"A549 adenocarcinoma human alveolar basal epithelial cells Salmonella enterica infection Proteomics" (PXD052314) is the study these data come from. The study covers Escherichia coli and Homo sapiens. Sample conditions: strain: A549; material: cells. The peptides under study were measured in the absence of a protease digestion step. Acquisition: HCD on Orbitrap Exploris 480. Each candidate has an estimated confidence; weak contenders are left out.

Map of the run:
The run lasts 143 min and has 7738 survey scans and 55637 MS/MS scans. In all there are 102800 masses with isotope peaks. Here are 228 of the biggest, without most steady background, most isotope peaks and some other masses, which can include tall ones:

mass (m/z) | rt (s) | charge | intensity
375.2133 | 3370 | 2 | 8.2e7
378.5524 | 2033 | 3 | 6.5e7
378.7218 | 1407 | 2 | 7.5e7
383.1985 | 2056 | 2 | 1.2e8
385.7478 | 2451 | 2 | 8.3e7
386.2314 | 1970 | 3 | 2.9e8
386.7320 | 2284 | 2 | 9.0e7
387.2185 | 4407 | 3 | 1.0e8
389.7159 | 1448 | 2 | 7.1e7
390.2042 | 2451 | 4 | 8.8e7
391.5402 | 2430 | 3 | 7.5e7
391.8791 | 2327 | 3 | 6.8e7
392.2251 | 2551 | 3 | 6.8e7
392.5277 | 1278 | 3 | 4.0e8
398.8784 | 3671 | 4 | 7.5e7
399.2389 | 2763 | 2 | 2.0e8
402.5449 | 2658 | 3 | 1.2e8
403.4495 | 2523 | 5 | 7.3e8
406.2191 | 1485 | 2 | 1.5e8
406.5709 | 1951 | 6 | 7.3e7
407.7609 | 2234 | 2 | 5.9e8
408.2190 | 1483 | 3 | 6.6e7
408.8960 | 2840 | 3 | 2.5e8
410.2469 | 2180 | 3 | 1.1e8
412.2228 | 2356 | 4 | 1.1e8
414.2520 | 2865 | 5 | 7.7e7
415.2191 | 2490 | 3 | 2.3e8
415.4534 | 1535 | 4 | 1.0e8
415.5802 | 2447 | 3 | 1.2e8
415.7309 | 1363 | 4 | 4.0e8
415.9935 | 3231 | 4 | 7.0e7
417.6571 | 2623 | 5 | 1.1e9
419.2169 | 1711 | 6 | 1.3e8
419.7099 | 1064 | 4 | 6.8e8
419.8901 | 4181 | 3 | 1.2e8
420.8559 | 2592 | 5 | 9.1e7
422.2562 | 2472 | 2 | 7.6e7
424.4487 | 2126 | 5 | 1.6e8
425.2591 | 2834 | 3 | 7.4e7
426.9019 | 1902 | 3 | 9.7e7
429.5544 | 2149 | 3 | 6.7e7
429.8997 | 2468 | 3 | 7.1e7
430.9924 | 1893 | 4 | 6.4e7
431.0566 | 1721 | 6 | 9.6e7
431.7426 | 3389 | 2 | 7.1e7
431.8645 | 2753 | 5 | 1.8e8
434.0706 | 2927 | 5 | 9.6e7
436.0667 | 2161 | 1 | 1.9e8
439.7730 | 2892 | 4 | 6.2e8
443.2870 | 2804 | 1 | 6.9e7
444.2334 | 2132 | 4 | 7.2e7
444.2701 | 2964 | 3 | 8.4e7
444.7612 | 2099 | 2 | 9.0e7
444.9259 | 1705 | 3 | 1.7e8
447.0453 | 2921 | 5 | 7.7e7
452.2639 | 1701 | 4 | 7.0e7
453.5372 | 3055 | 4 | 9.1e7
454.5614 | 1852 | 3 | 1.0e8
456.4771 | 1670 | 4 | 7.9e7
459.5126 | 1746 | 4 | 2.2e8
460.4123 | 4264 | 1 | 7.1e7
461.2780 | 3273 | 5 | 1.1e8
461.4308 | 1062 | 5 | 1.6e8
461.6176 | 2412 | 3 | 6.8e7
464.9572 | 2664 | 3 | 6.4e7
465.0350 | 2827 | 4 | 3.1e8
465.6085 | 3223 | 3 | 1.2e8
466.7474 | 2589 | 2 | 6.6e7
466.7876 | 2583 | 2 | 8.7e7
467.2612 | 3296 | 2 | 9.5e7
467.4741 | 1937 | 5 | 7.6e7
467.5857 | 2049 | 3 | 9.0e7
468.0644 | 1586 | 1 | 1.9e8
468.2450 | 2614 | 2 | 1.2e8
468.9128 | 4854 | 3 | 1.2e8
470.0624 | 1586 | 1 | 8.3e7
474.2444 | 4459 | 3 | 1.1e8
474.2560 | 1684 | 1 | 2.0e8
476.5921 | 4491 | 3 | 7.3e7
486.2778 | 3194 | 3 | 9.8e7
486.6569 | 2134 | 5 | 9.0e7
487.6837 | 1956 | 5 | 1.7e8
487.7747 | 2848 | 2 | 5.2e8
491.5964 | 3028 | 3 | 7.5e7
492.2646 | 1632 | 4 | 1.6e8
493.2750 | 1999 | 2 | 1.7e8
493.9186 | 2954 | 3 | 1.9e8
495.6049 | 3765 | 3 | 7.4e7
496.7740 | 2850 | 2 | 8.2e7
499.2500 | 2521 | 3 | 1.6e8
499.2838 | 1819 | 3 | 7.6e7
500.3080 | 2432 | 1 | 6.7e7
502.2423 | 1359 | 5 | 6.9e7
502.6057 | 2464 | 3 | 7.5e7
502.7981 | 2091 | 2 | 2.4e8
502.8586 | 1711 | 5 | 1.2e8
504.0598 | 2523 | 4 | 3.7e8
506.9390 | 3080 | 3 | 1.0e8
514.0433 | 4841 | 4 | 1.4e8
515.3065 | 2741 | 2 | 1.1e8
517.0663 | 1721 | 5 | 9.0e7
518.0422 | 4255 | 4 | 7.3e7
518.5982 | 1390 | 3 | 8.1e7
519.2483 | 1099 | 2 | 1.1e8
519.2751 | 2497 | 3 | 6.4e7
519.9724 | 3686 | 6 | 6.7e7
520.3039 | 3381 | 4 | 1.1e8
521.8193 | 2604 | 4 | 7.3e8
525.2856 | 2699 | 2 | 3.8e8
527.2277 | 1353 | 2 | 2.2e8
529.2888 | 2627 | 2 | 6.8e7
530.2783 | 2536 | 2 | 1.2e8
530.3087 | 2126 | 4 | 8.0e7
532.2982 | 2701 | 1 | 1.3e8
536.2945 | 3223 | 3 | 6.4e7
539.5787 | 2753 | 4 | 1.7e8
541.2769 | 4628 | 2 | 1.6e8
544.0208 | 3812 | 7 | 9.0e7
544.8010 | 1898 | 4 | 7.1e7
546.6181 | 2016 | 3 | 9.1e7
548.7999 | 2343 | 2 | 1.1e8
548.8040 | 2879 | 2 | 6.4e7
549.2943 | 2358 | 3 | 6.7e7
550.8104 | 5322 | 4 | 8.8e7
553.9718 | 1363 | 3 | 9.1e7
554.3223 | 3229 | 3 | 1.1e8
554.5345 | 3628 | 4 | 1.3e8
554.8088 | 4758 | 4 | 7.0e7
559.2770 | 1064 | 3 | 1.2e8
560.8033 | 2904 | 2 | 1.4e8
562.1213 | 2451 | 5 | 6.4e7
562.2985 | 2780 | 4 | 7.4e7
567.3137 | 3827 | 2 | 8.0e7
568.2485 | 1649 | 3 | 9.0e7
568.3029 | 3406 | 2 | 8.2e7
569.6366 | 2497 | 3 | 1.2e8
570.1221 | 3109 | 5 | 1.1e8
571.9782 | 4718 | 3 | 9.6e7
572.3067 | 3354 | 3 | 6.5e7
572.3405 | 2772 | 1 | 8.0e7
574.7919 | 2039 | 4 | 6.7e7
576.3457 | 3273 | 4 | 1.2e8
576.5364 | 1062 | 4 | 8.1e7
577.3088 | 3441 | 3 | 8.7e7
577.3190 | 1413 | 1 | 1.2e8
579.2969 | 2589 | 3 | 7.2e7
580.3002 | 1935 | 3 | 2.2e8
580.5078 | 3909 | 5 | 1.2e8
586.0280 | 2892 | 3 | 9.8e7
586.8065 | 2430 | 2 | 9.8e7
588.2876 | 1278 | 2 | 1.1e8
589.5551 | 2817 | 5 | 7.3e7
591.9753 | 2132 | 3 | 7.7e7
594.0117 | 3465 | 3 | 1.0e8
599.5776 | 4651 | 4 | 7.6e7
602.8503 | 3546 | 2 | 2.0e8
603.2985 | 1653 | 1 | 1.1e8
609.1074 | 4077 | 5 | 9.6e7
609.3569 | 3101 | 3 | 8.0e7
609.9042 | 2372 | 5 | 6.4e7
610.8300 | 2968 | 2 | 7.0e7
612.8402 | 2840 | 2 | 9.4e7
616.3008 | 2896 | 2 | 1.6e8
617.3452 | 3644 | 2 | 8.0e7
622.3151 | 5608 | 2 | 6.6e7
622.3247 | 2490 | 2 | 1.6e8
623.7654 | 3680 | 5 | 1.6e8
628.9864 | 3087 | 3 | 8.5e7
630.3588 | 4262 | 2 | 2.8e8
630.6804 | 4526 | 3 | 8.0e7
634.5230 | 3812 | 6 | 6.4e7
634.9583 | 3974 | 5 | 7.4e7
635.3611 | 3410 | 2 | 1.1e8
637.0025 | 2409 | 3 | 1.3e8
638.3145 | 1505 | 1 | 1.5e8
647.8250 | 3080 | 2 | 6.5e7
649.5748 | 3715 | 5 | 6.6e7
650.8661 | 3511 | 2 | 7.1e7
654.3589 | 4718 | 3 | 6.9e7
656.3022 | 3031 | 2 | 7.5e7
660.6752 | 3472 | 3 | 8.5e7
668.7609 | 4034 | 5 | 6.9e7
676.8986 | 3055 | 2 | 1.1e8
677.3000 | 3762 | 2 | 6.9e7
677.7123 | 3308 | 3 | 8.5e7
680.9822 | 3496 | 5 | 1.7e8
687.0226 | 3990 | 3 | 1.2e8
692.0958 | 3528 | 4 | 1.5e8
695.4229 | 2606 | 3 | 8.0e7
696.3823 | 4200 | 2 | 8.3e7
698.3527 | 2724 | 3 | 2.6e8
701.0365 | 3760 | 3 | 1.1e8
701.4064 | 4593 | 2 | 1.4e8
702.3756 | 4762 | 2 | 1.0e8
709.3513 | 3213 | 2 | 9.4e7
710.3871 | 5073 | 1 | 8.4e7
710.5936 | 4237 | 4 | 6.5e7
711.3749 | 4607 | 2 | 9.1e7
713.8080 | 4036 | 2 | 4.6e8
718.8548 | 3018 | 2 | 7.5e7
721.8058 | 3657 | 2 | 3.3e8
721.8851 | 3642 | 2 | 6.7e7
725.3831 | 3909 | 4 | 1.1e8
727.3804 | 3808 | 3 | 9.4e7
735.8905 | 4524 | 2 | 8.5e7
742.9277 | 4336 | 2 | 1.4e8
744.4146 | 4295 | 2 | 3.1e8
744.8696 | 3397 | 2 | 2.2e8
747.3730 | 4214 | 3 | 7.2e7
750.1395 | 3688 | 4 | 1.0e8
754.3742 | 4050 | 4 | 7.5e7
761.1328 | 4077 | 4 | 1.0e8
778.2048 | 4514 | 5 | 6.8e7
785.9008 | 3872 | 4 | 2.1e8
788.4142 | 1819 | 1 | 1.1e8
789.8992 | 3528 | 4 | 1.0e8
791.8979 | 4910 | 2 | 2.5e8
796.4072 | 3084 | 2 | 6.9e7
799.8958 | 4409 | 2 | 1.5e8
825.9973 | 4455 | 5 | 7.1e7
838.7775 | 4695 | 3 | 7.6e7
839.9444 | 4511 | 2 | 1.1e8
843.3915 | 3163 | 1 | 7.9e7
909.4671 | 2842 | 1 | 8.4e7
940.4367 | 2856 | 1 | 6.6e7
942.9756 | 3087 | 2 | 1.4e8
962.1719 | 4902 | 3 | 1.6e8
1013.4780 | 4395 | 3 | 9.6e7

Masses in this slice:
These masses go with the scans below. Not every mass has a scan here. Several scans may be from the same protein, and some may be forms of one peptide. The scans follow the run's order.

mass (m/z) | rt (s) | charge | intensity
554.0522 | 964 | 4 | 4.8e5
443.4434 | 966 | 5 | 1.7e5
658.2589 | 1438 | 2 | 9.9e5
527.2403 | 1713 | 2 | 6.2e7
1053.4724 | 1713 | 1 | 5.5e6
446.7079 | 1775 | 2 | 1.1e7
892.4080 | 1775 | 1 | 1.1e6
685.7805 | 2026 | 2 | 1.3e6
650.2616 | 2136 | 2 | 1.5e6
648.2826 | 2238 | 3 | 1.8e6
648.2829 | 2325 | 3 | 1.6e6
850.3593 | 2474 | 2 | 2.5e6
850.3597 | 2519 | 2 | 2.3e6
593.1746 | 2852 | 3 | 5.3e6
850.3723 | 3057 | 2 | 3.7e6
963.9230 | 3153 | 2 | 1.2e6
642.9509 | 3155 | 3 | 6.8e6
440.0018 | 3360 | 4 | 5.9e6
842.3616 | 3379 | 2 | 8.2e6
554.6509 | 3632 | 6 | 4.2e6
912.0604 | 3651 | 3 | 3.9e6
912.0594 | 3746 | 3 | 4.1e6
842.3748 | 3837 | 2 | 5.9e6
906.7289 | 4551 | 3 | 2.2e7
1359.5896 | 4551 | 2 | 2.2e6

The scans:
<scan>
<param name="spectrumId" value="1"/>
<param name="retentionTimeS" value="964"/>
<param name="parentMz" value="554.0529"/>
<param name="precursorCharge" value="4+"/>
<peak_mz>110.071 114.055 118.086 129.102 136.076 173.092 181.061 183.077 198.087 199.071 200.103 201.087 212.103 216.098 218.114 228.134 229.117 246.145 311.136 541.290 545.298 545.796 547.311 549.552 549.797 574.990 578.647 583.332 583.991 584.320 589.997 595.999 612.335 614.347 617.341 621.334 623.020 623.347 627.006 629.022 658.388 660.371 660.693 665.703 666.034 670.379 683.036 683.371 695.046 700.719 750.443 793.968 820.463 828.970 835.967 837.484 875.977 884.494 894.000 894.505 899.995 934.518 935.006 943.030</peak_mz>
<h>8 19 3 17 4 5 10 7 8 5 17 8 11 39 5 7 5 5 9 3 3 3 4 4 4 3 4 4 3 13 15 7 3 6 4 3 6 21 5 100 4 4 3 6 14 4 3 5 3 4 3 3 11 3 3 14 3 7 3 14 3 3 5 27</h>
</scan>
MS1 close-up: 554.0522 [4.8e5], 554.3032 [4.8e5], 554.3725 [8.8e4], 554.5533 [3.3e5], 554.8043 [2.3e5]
Annotated peaks: 118.086 (y1), 246.145 (y2), 658.388 (y6), 750.443 (y13²⁺), 793.968 (y14²⁺), 837.484 (y15²⁺), 894.505 (y16²⁺), 943.030 (y17²⁺), 629.022 (y17³⁺), 700.719 (y19³⁺), 114.055 (b1), 201.087 (b2), 228.134 (y2-H2O), 229.117 (y2-NH3), 828.970 (y15-NH3²⁺), 934.518 (y17-NH3²⁺), 183.077 (b2-H2O), 311.136 (b3-H2O), 173.092 (a2), 549.552 (precursor-H2O⁴⁺), 549.797 (precursor-NH3⁴⁺), 198.087 (SQ-H2O internal), 212.103 (PN internal), 216.098 (SQ internal)
Possible sequences: {"(ac)-ASQPNSSAKKKEEKGKNIQV": "99%"}

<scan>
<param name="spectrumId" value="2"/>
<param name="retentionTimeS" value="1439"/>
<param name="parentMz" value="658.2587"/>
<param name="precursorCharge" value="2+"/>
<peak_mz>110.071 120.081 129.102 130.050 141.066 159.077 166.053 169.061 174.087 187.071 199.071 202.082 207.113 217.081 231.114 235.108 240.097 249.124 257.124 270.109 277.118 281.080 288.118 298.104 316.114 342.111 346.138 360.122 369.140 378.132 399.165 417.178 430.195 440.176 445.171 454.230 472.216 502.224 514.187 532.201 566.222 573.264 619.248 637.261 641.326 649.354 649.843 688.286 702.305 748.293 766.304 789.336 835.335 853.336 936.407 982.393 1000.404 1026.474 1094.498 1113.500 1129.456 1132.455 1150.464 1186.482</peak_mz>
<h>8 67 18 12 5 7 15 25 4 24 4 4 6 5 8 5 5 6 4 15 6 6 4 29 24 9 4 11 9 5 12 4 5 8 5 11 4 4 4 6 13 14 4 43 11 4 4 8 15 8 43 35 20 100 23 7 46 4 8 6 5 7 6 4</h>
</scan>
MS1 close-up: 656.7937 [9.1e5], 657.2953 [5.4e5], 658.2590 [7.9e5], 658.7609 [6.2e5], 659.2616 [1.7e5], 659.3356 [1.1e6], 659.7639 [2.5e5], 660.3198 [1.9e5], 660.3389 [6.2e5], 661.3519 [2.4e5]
Annotated peaks: 166.053 (y1), 281.080 (y2), 566.222 (y4), 637.261 (y5), 766.304 (y6), 853.336 (y7), 1000.404 (y8), 1129.456 (y9), 187.071 (b2), 316.114 (b3), 1150.464 (b10), 217.081 (y2-CH4SO), 502.224 (y4-CH4SO), 573.264 (y5-CH4SO), 619.248 (y5-H2O), 702.305 (y6-CH4SO), 748.293 (y6-H2O), 789.336 (y7-CH4SO), 936.407 (y8-CH4SO), 982.393 (y8-H2O), 169.061 (b2-H2O), 298.104 (b3-H2O), 445.171 (b4-H2O), 532.201 (b5-H2O), 1132.455 (b10-H2O), 159.077 (a2), 288.118 (a3), 207.113 (FS-CO internal), 235.108 (FS internal), 249.124 (EF-CO internal), 277.118 (EF internal), 472.216 (ARED internal), 120.081 (immonium F)
Possible sequences: {"EGEFSEAREDM(ox)": "99%"}

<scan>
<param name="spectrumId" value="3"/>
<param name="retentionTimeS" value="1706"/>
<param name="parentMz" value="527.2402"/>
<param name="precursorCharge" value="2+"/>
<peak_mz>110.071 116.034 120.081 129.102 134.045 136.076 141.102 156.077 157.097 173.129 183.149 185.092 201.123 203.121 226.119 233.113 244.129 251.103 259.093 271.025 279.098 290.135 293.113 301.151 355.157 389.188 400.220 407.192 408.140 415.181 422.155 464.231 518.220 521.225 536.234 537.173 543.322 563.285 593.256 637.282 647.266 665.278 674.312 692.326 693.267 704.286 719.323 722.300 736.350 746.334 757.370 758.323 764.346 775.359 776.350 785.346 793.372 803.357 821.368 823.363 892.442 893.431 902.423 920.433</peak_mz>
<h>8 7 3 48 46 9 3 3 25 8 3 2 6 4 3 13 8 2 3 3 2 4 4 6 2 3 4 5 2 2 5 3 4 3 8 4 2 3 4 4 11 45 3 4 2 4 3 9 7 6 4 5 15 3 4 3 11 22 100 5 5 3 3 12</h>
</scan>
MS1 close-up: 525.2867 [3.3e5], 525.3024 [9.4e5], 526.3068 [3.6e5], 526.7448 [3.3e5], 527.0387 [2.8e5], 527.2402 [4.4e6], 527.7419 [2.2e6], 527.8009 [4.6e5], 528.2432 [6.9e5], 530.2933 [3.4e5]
Annotated peaks: 134.045 (y1), 233.113 (y2), 290.135 (y3), 244.129 (b2), 407.192 (b3), 536.234 (b4), 665.278 (b5), 764.346 (b6), 821.368 (b7), 920.433 (b8), 116.034 (y1-H2O), 226.119 (b2-H2O), 518.220 (b4-H2O), 647.266 (b5-H2O), 746.334 (b6-H2O), 803.357 (b7-H2O), 902.423 (b8-H2O), 637.282 (a5), 736.350 (a6), 793.372 (a7), 892.442 (a8), 129.102 (VG-CO internal), 157.097 (VG internal), 251.103 (DY-CO internal), 259.093 (EE internal), 279.098 (DY internal), 293.113 (YE internal), 408.140 (DYE internal), 415.181 (EEVG internal), 422.155 (YEE internal), 521.225 (YEEV internal), 136.076 (immonium Y)
Possible sequences: {"KDYEEVGVD": "99%"}

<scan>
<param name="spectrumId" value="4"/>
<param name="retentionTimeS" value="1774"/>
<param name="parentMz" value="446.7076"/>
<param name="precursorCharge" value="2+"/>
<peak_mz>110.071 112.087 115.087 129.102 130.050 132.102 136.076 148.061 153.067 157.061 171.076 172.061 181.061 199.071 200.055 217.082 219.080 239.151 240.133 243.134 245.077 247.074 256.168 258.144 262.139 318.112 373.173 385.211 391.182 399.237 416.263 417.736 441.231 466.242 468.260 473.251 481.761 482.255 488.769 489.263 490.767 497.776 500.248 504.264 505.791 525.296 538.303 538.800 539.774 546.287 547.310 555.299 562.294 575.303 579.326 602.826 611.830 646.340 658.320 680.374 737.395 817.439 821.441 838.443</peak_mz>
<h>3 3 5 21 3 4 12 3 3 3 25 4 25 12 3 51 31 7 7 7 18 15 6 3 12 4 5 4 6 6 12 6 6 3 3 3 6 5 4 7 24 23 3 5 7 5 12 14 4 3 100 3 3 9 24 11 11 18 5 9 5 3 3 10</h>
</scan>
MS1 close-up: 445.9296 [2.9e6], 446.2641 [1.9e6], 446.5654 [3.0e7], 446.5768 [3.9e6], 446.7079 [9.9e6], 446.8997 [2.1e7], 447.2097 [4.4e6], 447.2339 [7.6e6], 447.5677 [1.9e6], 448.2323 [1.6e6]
Annotated peaks: 262.139 (y2), 391.182 (y3), 504.264 (y4), 575.303 (y5), 646.340 (y6), 247.074 (b2), 318.112 (b3), 373.173 (y3-H2O), 219.080 (a2)
Possible sequences: {"DMAALEKD": "99%"}
Likely also present: DEVRTGTYRQL/3 at m/z 446.57, with 132.102 (y1), 245.077 (b2), 416.263 (y3), 500.248 (b4), 579.326 (y4), 680.374 (y5), 737.395 (y6), 838.443 (y7)

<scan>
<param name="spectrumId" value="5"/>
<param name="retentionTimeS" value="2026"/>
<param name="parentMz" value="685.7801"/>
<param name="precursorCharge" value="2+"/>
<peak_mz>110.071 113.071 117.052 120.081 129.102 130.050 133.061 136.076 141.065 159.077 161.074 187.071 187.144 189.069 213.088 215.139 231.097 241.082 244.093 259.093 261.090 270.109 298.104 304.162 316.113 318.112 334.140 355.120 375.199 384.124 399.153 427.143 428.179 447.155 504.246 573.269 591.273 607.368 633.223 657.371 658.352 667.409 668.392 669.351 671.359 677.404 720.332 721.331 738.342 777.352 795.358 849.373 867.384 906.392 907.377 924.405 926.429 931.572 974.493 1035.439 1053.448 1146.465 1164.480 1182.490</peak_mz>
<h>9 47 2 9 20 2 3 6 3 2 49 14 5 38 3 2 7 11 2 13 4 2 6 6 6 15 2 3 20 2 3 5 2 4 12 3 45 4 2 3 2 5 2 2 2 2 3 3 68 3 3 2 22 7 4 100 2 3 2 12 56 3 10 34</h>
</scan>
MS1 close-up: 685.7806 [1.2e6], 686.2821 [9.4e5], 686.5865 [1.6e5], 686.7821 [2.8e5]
Annotated peaks: 304.162 (y2), 375.199 (y3), 504.246 (y4), 591.273 (y5), 738.342 (y6), 867.384 (y7), 924.405 (y8), 1053.448 (y9), 1182.490 (y10), 189.069 (b2), 318.112 (b3), 447.155 (b4), 633.223 (b6), 130.050 (y1-H2O), 573.269 (y5-H2O), 720.332 (y6-H2O), 849.373 (y7-H2O), 906.392 (y8-H2O), 907.377 (y8-NH3), 1035.439 (y9-H2O), 1164.480 (y10-H2O), 161.074 (a2), 159.077 (EG-CO internal), 187.071 (EG internal), 231.097 (EE-CO internal), 241.082 (EE-H2O internal), 259.093 (EE internal), 261.090 (ME internal), 298.104 (EEG-H2O internal), 316.113 (EEG internal), 334.140 (GEF internal), 120.081 (immonium F)
Possible sequences: {"GMEEGEFSEARE": "99%"}

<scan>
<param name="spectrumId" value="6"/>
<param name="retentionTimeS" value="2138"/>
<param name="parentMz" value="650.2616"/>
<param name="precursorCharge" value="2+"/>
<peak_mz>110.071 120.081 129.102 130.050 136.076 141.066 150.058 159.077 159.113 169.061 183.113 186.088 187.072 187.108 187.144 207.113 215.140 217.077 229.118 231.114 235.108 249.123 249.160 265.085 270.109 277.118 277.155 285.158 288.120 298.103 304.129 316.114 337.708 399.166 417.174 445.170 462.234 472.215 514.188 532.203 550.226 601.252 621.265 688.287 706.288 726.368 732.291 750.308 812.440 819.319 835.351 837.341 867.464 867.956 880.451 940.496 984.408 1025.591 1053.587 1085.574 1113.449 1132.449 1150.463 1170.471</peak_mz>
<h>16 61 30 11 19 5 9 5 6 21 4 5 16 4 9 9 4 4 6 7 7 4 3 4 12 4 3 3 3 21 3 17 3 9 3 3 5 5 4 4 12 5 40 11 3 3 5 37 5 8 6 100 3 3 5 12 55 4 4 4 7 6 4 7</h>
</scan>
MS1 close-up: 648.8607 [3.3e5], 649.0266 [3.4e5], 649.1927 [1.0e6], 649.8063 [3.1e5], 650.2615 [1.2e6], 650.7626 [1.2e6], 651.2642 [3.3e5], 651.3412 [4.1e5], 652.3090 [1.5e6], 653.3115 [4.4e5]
Compared with scan 2, the neutral mass is about 15.99 Da lighter. Shared peaks include that scan's b2, b3 and b10. Shifted by that mass: scan 2's y1 to 150.058, y2 to 265.085, y4 to 550.226, y5 to 621.265, y7 to 837.341.
Annotated peaks: 150.058 (y1), 265.085 (y2), 550.226 (y4), 621.265 (y5), 837.341 (y7), 984.408 (y8), 1113.449 (y9), 1170.471 (y10), 187.072 (b2), 316.114 (b3), 1150.463 (b10), 169.061 (b2-H2O), 298.103 (b3-H2O), 445.170 (b4-H2O), 532.203 (b5-H2O), 1132.449 (b10-H2O), 159.077 (a2), 288.120 (a3), 207.113 (FS-CO internal), 235.108 (FS internal), 249.123 (EF-CO internal), 277.118 (EF internal), 472.215 (ARED internal), 120.081 (immonium F)
Possible sequences: {"EGEFSEAREDM": "99%"}

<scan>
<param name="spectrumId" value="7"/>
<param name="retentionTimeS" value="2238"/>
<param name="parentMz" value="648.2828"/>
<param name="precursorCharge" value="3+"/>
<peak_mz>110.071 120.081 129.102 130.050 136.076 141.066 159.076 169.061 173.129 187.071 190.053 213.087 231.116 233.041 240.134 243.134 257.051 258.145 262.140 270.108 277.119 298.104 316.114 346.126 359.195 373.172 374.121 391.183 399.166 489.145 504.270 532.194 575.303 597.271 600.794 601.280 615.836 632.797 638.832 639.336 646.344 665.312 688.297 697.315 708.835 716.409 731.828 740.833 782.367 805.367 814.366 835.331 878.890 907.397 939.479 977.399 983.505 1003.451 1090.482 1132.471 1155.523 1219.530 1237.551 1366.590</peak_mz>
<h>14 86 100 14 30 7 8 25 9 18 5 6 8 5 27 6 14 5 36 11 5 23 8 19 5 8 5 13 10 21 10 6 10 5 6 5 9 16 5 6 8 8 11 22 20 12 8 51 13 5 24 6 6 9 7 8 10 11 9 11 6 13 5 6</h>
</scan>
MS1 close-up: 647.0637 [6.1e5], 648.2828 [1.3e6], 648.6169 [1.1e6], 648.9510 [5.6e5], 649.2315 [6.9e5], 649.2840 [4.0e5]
Compared with scan 4, this peptide measures about 1050.43 Da heavier. The peaks in common include scan 4's y2, y3, y4, y5 and y6.
Annotated peaks: 262.140 (y2), 391.183 (y3), 504.270 (y4), 575.303 (y5), 646.344 (y6), 632.797 (y11²⁺), 697.315 (y12²⁺), 740.833 (y13²⁺), 814.366 (y14²⁺), 878.890 (y15²⁺), 907.397 (y16²⁺), 187.071 (b2), 316.114 (b3), 373.172 (y3-H2O), 600.794 (y11-CH4SO²⁺), 708.835 (y13-CH4SO²⁺), 731.828 (y13-H2O²⁺), 782.367 (y14-CH4SO²⁺), 805.367 (y14-H2O²⁺), 169.061 (b2-H2O), 298.104 (b3-H2O), 159.076 (a2), 240.134 (EK-H2O internal), 243.134 (LE internal), 258.145 (EK internal), 277.119 (EF internal), 120.081 (immonium F)
Possible sequences: {"EGEFSEAREDM(ox)AALEKD": "99%"}

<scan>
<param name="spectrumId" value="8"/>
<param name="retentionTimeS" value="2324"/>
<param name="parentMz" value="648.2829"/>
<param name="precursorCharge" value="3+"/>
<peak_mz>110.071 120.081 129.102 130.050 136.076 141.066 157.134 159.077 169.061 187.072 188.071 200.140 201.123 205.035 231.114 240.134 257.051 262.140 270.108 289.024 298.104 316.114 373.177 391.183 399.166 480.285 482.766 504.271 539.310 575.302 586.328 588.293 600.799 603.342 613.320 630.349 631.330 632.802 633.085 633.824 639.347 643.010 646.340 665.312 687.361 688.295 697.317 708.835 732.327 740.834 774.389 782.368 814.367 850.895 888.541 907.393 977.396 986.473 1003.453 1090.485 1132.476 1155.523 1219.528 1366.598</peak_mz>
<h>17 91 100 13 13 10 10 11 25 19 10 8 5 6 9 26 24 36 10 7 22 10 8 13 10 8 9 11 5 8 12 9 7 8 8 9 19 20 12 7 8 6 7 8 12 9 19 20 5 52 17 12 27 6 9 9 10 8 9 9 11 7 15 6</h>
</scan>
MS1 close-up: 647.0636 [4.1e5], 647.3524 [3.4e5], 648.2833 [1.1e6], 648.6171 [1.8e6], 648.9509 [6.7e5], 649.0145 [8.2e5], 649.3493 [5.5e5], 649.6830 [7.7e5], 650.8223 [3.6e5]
The same precursor as scan 7. Recurring here: scan 7's y4, y5, y6, y11²⁺, y12²⁺, y13²⁺, y14²⁺ and y16²⁺.
Annotated peaks: 262.140 (y2), 391.183 (y3), 504.271 (y4), 575.302 (y5), 646.340 (y6), 632.802 (y11²⁺), 697.317 (y12²⁺), 740.834 (y13²⁺), 814.367 (y14²⁺), 907.393 (y16²⁺), 187.072 (b2), 316.114 (b3), 600.799 (y11-CH4SO²⁺), 708.835 (y13-CH4SO²⁺), 732.327 (y13-NH3²⁺), 782.368 (y14-CH4SO²⁺), 169.061 (b2-H2O), 298.104 (b3-H2O), 159.077 (a2), 120.081 (immonium F)
Possible sequences: {"EGEFSEAREDM(ox)AALEKD": "99%"}

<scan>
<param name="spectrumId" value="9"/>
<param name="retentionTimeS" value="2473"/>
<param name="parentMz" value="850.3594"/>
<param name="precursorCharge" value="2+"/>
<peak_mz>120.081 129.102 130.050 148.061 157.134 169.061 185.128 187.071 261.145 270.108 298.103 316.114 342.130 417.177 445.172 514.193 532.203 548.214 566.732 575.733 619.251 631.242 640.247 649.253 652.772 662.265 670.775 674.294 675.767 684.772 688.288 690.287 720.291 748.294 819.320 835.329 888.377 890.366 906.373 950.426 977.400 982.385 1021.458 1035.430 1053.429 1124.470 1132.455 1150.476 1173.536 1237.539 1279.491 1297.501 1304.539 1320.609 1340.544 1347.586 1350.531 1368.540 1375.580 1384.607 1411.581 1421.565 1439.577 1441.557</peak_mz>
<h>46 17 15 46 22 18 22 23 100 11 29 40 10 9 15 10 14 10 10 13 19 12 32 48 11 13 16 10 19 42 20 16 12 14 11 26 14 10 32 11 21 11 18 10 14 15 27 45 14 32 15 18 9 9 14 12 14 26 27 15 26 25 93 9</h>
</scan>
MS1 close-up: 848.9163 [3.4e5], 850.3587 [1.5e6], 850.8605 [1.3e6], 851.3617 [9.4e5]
Against scan 7, this peptide measures about 243.12 Da lighter. The peaks in common include that scan's b2 and b3. Shifted by that mass: scan 7's y3 to 148.061 (y1 here), y4 to 261.145 (y2 here).
Annotated peaks: 148.061 (y1), 261.145 (y2), 950.426 (y8), 1021.458 (y9), 1237.539 (y11), 1384.607 (y12), 187.071 (b2), 316.114 (b3), 1035.430 (b9), 1150.476 (b10), 575.733 (b10²⁺), 1297.501 (b11), 649.253 (b11²⁺), 1368.540 (b12), 684.772 (b12²⁺), 1439.577 (b13), 720.291 (b13²⁺), 130.050 (y1-H2O), 1173.536 (y11-CH4SO), 1320.609 (y12-CH4SO), 169.061 (b2-H2O), 298.103 (b3-H2O), 445.172 (b4-H2O), 532.203 (b5-H2O), 1132.455 (b10-H2O), 566.732 (b10-H2O²⁺), 1279.491 (b11-H2O), 640.247 (b11-H2O²⁺), 1304.539 (b12-CH4SO), 1350.531 (b12-H2O), 675.767 (b12-H2O²⁺), 1375.580 (b13-CH4SO), 1421.565 (b13-H2O), 1340.544 (a12), 1411.581 (a13), 157.134 (AL-CO internal), 185.128 (AL internal), 548.214 (REDM(ox) internal), 120.081 (immonium F)
Possible sequences: {"EGEFSEAREDM(ox)AALE": "99%"}

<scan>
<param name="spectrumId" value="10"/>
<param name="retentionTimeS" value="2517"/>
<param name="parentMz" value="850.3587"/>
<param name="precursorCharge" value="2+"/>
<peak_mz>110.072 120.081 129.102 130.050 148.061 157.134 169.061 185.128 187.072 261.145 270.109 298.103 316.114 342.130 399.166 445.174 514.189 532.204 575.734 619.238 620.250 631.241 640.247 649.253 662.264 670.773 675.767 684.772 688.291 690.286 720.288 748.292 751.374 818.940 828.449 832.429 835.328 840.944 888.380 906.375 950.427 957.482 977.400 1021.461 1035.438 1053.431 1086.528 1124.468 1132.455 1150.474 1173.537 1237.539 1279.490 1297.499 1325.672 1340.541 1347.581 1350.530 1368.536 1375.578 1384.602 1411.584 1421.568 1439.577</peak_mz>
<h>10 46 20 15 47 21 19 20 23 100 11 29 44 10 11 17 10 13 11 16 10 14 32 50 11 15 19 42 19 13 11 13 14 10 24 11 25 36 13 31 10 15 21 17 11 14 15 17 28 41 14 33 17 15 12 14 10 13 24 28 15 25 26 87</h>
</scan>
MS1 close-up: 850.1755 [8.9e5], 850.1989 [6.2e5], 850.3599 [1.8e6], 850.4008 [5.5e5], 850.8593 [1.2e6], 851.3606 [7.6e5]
Same precursor as scan 9. Shared peaks include scan 9's b13, b13²⁺, y1, y2, y8, y9, y11 and y12.
Annotated peaks: 148.061 (y1), 261.145 (y2), 950.427 (y8), 1021.461 (y9), 1237.539 (y11), 1384.602 (y12), 187.072 (b2), 316.114 (b3), 1035.438 (b9), 1150.474 (b10), 575.734 (b10²⁺), 1297.499 (b11), 649.253 (b11²⁺), 1368.536 (b12), 684.772 (b12²⁺), 1439.577 (b13), 720.288 (b13²⁺), 130.050 (y1-H2O), 1173.537 (y11-CH4SO), 169.061 (b2-H2O), 298.103 (b3-H2O), 445.174 (b4-H2O), 532.204 (b5-H2O), 888.380 (b8-H2O), 1132.455 (b10-H2O), 1279.490 (b11-H2O), 640.247 (b11-H2O²⁺), 1350.530 (b12-H2O), 675.767 (b12-H2O²⁺), 1375.578 (b13-CH4SO), 1421.568 (b13-H2O), 1340.541 (a12), 1411.584 (a13), 157.134 (AL-CO internal), 185.128 (AL internal), 120.081 (immonium F)
Possible sequences: {"EGEFSEAREDM(ox)AALE": "99%"}

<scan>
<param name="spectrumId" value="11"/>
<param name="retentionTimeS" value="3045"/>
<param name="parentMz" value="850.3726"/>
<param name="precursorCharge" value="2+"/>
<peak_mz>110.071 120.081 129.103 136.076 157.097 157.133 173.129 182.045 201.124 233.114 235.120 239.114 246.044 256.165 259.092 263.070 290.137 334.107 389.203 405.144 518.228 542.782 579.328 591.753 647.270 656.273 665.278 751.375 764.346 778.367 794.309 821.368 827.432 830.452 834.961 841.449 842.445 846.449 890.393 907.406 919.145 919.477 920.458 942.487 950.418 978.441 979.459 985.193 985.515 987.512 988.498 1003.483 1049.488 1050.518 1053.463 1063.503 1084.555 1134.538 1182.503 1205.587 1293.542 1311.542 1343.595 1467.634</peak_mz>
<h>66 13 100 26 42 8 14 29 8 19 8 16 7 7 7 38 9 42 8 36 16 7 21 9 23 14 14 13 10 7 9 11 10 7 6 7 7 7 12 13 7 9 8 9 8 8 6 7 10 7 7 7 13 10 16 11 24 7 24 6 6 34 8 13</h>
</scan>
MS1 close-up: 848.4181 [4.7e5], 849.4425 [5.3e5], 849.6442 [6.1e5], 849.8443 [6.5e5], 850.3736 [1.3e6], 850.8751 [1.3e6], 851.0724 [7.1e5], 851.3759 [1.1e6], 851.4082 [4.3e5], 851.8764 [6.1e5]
Relative to scan 3, this peptide measures about 646.26 Da heavier. Recurring here: that scan's y2 and y3. Shifted by that mass: scan 3's b2 to 890.393 (b8 here), b3 to 1053.463 (b9 here), b4 to 1182.503 (b10 here), b5 to 1311.542 (b11 here), b7 to 1467.634 (b13 here).
Annotated peaks: 233.114 (y2), 290.137 (y3), 389.203 (y4), 263.070 (b2), 334.107 (b3), 405.144 (b4), 518.228 (b5), 647.270 (b6), 890.393 (b8), 1053.463 (b9), 1182.503 (b10), 591.753 (b10²⁺), 1311.542 (b11), 656.273 (b11²⁺), 1467.634 (b13), 1293.542 (b11-H2O), 256.165 (AAL internal), 136.076 (immonium Y)
Possible sequences: {"DM(ox)AALEKDYEEVGVD": "99%"}

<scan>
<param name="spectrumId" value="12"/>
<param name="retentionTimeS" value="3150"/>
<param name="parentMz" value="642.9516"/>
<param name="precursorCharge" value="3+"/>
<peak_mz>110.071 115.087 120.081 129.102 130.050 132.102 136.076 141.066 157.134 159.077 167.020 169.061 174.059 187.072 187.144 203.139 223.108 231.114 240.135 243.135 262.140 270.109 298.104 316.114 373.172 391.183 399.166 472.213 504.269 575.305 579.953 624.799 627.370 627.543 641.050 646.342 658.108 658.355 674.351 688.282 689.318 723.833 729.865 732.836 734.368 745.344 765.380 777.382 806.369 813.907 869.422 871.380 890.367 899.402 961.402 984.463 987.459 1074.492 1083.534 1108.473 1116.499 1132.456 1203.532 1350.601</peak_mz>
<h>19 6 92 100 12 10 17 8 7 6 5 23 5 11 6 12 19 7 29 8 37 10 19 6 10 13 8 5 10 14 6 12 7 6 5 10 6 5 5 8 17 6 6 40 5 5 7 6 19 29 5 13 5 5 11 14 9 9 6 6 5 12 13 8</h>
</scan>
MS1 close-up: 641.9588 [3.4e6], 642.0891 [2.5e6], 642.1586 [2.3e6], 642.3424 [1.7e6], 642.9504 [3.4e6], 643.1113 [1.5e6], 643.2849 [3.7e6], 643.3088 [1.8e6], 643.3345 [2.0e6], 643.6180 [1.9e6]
Against scan 7, this peptide measures about 15.99 Da lighter. Shared peaks include scan 7's b2, b3, y2, y3, y4, y5 and y6. Shifted by that mass, divided by the ion's charge: scan 7's y11²⁺ to 624.799, y12²⁺ to 689.318, y13²⁺ to 732.836, y14²⁺ to 806.369, y16²⁺ to 899.402.
Annotated peaks: 262.140 (y2), 391.183 (y3), 504.269 (y4), 575.305 (y5), 646.342 (y6), 777.382 (y7), 624.799 (y11²⁺), 689.318 (y12²⁺), 732.836 (y13²⁺), 806.369 (y14²⁺), 899.402 (y16²⁺), 187.072 (b2), 316.114 (b3), 373.172 (y3-H2O), 723.833 (y13-H2O²⁺), 169.061 (b2-H2O), 298.104 (b3-H2O), 1132.456 (b10-H2O), 159.077 (a2), 243.135 (LE internal), 472.213 (ARED internal), 120.081 (immonium F)
Possible sequences: {"EGEFSEAREDMAALEKD": "99%"}

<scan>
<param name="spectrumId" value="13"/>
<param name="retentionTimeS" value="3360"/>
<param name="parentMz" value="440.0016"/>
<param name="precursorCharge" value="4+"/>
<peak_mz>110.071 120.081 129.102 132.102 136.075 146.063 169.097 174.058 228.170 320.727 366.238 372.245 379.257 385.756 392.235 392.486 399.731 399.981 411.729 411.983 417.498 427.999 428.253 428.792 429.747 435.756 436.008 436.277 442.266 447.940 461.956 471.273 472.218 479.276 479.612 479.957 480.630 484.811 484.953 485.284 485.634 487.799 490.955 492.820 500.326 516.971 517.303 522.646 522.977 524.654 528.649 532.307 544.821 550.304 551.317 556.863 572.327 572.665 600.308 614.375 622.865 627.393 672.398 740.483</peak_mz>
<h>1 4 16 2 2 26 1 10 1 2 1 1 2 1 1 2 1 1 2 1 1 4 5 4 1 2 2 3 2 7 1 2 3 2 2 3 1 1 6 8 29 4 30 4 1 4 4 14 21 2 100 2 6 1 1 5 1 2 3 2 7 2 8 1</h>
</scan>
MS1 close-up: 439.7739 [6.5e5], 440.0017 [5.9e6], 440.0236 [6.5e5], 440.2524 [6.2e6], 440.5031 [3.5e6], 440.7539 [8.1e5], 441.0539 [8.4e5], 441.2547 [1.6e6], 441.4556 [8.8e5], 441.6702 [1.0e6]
Annotated peaks: 132.102 (y1), 379.257 (y6²⁺), 428.792 (y7²⁺), 492.820 (y8²⁺), 556.863 (y9²⁺), 614.375 (y10²⁺), 461.956 (y11³⁺), 485.634 (y12³⁺), 528.649 (y13³⁺), 174.058 (b1), 627.393 (y5-NH3), 740.483 (y6-NH3), 146.063 (a1), 472.218 (EARD internal)
Possible sequences: {"(ac)-MEARDKQVLRSLRL": "99%"}

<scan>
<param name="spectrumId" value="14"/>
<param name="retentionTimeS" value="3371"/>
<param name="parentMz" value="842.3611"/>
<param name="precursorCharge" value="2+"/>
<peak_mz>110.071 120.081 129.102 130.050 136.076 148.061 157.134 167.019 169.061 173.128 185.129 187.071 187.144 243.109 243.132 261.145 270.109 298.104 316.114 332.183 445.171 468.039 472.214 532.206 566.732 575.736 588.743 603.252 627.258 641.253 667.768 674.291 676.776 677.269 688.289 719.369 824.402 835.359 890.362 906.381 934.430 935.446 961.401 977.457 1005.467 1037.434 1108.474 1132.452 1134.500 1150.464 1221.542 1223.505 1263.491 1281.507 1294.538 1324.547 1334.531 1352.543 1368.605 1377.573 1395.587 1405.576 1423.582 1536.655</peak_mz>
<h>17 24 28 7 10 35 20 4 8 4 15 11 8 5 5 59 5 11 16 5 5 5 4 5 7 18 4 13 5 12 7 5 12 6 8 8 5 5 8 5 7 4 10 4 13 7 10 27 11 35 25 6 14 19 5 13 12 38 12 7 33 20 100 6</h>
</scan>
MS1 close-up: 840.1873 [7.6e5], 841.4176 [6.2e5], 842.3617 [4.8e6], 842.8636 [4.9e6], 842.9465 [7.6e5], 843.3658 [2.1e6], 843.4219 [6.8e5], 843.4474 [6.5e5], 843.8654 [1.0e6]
Against scan 10, the neutral mass is about 16.00 Da lighter. Recurring here: that scan's b2, b3, b10, b10²⁺, y1 and y2. Moved by the same mass, divided by the ion's charge: scan 10's b11 to 1281.507, b11²⁺ to 641.253, b12 to 1352.543, b12²⁺ to 676.776, b13 to 1423.582.
Annotated peaks: 148.061 (y1), 261.145 (y2), 332.183 (y3), 934.430 (y8), 1005.467 (y9), 1134.500 (y10), 1221.542 (y11), 1368.605 (y12), 187.071 (b2), 316.114 (b3), 1150.464 (b10), 575.736 (b10²⁺), 1281.507 (b11), 641.253 (b11²⁺), 1352.543 (b12), 676.776 (b12²⁺), 1423.582 (b13), 1536.655 (b14), 130.050 (y1-H2O), 243.132 (y2-H2O), 169.061 (b2-H2O), 298.104 (b3-H2O), 445.171 (b4-H2O), 532.206 (b5-H2O), 1132.452 (b10-H2O), 566.732 (b10-H2O²⁺), 1263.491 (b11-H2O), 1334.531 (b12-H2O), 667.768 (b12-H2O²⁺), 1405.576 (b13-H2O), 1324.547 (a12), 1395.587 (a13), 157.134 (AL-CO internal), 185.129 (AL internal), 472.214 (ARED internal), 120.081 (immonium F)
Possible sequences: {"EGEFSEAREDMAALE": "99%"}

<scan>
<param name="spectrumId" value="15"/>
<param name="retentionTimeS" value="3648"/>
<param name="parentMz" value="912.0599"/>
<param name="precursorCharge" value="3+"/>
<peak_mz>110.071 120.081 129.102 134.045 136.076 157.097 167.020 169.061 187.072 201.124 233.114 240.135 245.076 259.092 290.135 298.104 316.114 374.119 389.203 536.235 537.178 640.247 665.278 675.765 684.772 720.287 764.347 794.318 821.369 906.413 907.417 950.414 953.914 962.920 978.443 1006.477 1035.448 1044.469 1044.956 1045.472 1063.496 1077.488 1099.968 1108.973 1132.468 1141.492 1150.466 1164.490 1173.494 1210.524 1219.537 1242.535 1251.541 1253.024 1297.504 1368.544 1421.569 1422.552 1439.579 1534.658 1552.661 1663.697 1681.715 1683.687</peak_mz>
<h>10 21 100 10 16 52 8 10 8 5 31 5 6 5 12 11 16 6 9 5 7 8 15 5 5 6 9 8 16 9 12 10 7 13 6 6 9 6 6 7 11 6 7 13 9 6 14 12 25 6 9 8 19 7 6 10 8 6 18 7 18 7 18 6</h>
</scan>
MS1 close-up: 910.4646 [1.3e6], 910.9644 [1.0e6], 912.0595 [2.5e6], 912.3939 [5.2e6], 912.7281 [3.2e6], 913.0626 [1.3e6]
Against scan 11, this peptide measures about 1034.43 Da heavier. Recurring here: scan 11's y2, y3 and y4. Shifted by that mass: scan 11's b2 to 1297.504 (b11 here), b3 to 1368.544 (b12 here), b4 to 1439.579 (b13 here), b5 to 1552.661 (b14 here), b6 to 1681.715 (b15 here).
Annotated peaks: 134.045 (y1), 233.114 (y2), 290.135 (y3), 389.203 (y4), 187.072 (b2), 316.114 (b3), 1035.448 (b9), 1150.466 (b10), 1297.504 (b11), 1368.544 (b12), 684.772 (b12²⁺), 1439.579 (b13), 720.287 (b13²⁺), 1552.661 (b14), 1681.715 (b15), 962.920 (b17²⁺), 1108.973 (b19²⁺), 1173.494 (b20²⁺), 1251.541 (b22²⁺), 169.061 (b2-H2O), 298.104 (b3-H2O), 1132.468 (b10-H2O), 640.247 (b11-H2O²⁺), 675.765 (b12-H2O²⁺), 1421.569 (b13-H2O), 1422.552 (b13-NH3), 1534.658 (b14-H2O), 1663.697 (b15-H2O), 953.914 (b17-H2O²⁺), 1099.968 (b19-H2O²⁺), 1242.535 (b22-H2O²⁺), 129.102 (VG-CO internal), 157.097 (VG internal), 245.076 (ED internal), 259.092 (EE internal), 536.235 (EKDY internal), 120.081 (immonium F), 136.076 (immonium Y)
Possible sequences: {"EGEFSEAREDM(ox)AALEKDYEEVGVD": "99%"}

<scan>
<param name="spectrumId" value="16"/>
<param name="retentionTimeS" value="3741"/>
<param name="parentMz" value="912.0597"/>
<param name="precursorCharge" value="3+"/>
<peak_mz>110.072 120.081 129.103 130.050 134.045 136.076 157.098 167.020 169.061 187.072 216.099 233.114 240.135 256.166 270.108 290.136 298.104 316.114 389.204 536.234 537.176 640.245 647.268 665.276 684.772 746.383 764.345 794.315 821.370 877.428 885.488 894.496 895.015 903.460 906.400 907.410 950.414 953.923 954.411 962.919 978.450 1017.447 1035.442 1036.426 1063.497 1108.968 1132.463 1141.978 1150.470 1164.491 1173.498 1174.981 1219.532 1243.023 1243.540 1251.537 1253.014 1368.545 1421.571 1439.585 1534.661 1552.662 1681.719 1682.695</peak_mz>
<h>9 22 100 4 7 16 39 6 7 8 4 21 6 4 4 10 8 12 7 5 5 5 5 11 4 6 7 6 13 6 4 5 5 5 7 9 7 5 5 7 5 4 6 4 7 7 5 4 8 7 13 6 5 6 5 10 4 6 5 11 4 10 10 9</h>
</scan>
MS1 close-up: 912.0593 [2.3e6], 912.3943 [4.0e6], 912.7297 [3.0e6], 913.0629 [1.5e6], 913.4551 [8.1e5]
The same precursor as scan 15, but 2 min later. Recurring here: scan 15's b17²⁺, b19²⁺, b20²⁺, b22²⁺, y1, y2, y3 and y4.
Annotated peaks: 134.045 (y1), 233.114 (y2), 290.136 (y3), 389.204 (y4), 187.072 (b2), 316.114 (b3), 906.400 (b8), 1035.442 (b9), 1150.470 (b10), 1368.545 (b12), 684.772 (b12²⁺), 1439.585 (b13), 1552.662 (b14), 1681.719 (b15), 962.919 (b17²⁺), 1108.968 (b19²⁺), 1173.498 (b20²⁺), 1251.537 (b22²⁺), 169.061 (b2-H2O), 298.104 (b3-H2O), 1132.463 (b10-H2O), 640.245 (b11-H2O²⁺), 1421.571 (b13-H2O), 1534.661 (b14-H2O), 954.411 (b17-NH3²⁺), 1243.023 (b22-NH3²⁺), 129.103 (VG-CO internal), 157.098 (VG internal), 256.166 (AAL internal), 536.234 (EKDY internal), 120.081 (immonium F), 136.076 (immonium Y)
Possible sequences: {"EGEFSEAREDM(ox)AALEKDYEEVGVD": "99%"}

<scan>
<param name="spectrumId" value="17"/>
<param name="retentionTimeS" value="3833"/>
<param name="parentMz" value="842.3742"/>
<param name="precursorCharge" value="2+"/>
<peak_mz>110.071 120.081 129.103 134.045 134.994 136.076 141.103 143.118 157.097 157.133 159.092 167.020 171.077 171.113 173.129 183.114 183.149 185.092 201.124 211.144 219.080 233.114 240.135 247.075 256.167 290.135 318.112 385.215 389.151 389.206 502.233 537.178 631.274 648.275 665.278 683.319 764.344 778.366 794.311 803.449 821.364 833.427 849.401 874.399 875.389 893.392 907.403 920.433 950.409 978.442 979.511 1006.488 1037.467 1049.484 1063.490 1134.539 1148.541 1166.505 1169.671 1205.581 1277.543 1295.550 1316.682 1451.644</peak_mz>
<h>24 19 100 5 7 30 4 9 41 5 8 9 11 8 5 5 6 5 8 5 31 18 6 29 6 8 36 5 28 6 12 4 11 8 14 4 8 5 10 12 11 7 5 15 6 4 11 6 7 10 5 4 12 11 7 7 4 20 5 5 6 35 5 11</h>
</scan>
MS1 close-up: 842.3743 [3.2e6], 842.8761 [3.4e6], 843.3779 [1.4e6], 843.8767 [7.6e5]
Relative to scan 11, this peptide measures about 16.00 Da lighter. The peaks in common include scan 11's y2, y3 and y4. Moved by the same mass: scan 11's b2 to 247.075, b3 to 318.112, b4 to 389.151, b5 to 502.233, b6 to 631.274.
Annotated peaks: 134.045 (y1), 233.114 (y2), 290.135 (y3), 389.206 (y4), 247.075 (b2), 318.112 (b3), 389.151 (b4), 502.233 (b5), 631.274 (b6), 874.399 (b8), 1037.467 (b9), 1166.505 (b10), 1295.550 (b11), 648.275 (b11²⁺), 1451.644 (b13), 1277.543 (b11-H2O), 219.080 (a2), 129.103 (VG-CO internal), 157.097 (VG internal), 256.167 (AAL internal), 136.076 (immonium Y)
Possible sequences: {"DMAALEKDYEEVGVD": "99%"}

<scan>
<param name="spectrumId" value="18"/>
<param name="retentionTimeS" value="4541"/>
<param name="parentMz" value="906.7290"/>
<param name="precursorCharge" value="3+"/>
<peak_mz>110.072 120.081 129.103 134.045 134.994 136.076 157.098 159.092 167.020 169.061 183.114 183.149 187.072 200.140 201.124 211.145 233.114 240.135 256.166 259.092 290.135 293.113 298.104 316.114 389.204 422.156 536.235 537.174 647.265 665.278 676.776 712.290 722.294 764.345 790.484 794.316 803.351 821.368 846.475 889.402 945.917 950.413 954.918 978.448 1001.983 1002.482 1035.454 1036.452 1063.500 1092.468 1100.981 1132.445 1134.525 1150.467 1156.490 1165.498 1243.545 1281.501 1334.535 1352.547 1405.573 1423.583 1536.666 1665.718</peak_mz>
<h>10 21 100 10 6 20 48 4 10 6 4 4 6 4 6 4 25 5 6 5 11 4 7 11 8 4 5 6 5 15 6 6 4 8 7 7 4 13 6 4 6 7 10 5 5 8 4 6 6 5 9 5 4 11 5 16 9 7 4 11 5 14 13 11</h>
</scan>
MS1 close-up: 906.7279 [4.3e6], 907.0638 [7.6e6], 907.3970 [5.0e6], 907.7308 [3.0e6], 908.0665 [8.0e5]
Relative to scan 16, this peptide measures about 15.99 Da lighter. Shared peaks include scan 16's b2, b3, b10, y1, y2, y3 and y4. Shifted by that mass, divided by the ion's charge: that scan's b12 to 1352.547, b12²⁺ to 676.776, b13 to 1423.583, b14 to 1536.666, b15 to 1665.718.
Annotated peaks: 134.045 (y1), 233.114 (y2), 290.135 (y3), 389.204 (y4), 187.072 (b2), 316.114 (b3), 1150.467 (b10), 1281.501 (b11), 1352.547 (b12), 676.776 (b12²⁺), 1423.583 (b13), 712.290 (b13²⁺), 1536.666 (b14), 1665.718 (b15), 954.918 (b17²⁺), 1036.452 (b18²⁺), 1100.981 (b19²⁺), 1165.498 (b20²⁺), 1243.545 (b22²⁺), 169.061 (b2-H2O), 298.104 (b3-H2O), 1334.535 (b12-H2O), 1405.573 (b13-H2O), 945.917 (b17-H2O²⁺), 1092.468 (b19-NH3²⁺), 1156.490 (b20-H2O²⁺), 129.103 (VG-CO internal), 157.098 (VG internal), 256.166 (AAL internal), 259.092 (EE internal), 293.113 (YE internal), 422.156 (YEE internal), 536.235 (EKDY internal), 120.081 (immonium F), 136.076 (immonium Y)
Possible sequences: {"EGEFSEAREDMAALEKDYEEVGVD": "99%"}

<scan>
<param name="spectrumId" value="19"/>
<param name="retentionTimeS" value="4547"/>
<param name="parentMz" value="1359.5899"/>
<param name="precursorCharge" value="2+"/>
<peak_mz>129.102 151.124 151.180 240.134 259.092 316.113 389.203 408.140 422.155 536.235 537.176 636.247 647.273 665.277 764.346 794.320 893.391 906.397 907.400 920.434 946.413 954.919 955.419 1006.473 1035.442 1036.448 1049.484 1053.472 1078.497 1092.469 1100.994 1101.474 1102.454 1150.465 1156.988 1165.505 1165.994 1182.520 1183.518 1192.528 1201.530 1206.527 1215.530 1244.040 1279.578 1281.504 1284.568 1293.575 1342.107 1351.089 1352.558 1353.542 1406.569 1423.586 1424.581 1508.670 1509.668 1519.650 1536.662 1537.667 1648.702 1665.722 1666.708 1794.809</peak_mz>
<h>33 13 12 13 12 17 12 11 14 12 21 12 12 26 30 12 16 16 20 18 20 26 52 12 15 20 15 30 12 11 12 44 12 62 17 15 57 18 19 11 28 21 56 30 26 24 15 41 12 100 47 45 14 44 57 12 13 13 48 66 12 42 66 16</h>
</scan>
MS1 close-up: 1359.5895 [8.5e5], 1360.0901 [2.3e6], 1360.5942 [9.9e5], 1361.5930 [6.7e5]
The same neutral mass as scan 18, in a different charge state and at about the same time. Recurring here: scan 18's b12, b13, b14, b15, b17²⁺, b18²⁺, b20²⁺ and y4.
Annotated peaks: 389.203 (y4), 1053.472 (y9), 1182.520 (y10), 316.113 (b3), 906.397 (b8), 1035.442 (b9), 1150.465 (b10), 1281.504 (b11), 1352.558 (b12), 1423.586 (b13), 1536.662 (b14), 1665.722 (b15), 954.919 (b17²⁺), 1036.448 (b18²⁺), 1165.505 (b20²⁺), 1666.708 (y15-NH3), 1406.569 (b13-NH3), 1519.650 (b14-NH3), 1648.702 (b15-NH3), 946.413 (b17-NH3²⁺), 1092.469 (b19-NH3²⁺), 1156.988 (b20-NH3²⁺), 1206.527 (b21-NH3²⁺), 1284.568 (b23-NH3²⁺), 1508.670 (a14), 1351.089 (precursor-NH3²⁺), 259.092 (EE internal), 408.140 (DYE internal), 422.155 (YEE internal), 536.235 (EKDY internal), 955.419 (b17²⁺ M+1), 1183.518 (y10 M+1), 1424.581 (b13 M+1), 1509.668 (a14 M+1), 1537.667 (b14 M+1)
Possible sequences: {"EGEFSEAREDMAALEKDYEEVGVD": "99%"}

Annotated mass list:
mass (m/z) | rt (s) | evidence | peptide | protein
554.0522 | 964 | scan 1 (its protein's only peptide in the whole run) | (ac)-ASQPNSSAKKKEEKGKNIQV | KIF11 (rests on one peptide)
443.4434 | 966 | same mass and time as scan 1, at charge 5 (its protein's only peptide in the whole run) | (ac)-ASQPNSSAKKKEEKGKNIQV | KIF11 (rests on one peptide)
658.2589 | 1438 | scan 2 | EGEFSEAREDM(ox) | TUBA1B (or a close relative)
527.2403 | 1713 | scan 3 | KDYEEVGVD | TUBA1B (or a close relative)
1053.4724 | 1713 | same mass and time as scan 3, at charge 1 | KDYEEVGVD | TUBA1B (or a close relative)
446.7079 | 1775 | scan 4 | DMAALEKD | TUBA1B (or a close relative)
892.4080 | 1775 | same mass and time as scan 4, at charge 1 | DMAALEKD | TUBA1B (or a close relative)
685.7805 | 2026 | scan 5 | GMEEGEFSEARE | TUBA1B (or a close relative)
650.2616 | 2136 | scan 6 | EGEFSEAREDM | TUBA1B (or a close relative)
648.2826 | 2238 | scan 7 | EGEFSEAREDM(ox)AALEKD | TUBA1B (or a close relative)
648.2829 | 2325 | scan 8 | EGEFSEAREDM(ox)AALEKD | TUBA1B (or a close relative)
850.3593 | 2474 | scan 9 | EGEFSEAREDM(ox)AALE | TUBA1B (or a close relative)
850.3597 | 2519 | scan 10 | EGEFSEAREDM(ox)AALE | TUBA1B (or a close relative)
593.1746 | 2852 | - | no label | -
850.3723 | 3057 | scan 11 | DM(ox)AALEKDYEEVGVD | TUBA1B (or a close relative)
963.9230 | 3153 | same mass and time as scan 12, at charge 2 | EGEFSEAREDMAALEKD | TUBA1B (or a close relative)
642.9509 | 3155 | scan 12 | EGEFSEAREDMAALEKD | TUBA1B (or a close relative)
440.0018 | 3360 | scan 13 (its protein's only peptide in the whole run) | (ac)-MEARDKQVLRSLRL | CRADD (rests on one peptide)
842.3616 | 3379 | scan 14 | EGEFSEAREDMAALE | TUBA1B (or a close relative)
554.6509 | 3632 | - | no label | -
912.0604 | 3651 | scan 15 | EGEFSEAREDM(ox)AALEKDYEEVGVD | TUBA1B (or a close relative)
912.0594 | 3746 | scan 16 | EGEFSEAREDM(ox)AALEKDYEEVGVD | TUBA1B (or a close relative)
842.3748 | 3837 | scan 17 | DMAALEKDYEEVGVD | TUBA1B (or a close relative)
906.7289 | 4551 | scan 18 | EGEFSEAREDMAALEKDYEEVGVD | TUBA1B (or a close relative)
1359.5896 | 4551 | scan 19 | EGEFSEAREDMAALEKDYEEVGVD | TUBA1B (or a close relative)

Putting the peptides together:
- Scans 2, 3, 4, 5, 6, 7, 8, 9, 10, 11, 12, 14, 15, 16, 17, 18 and 19: 8 peptides of Tubulin alpha-1B chain (TUBA1B, P68363). These scans cover residues 412-438 of its 451 residues. Each could also come from a close relative.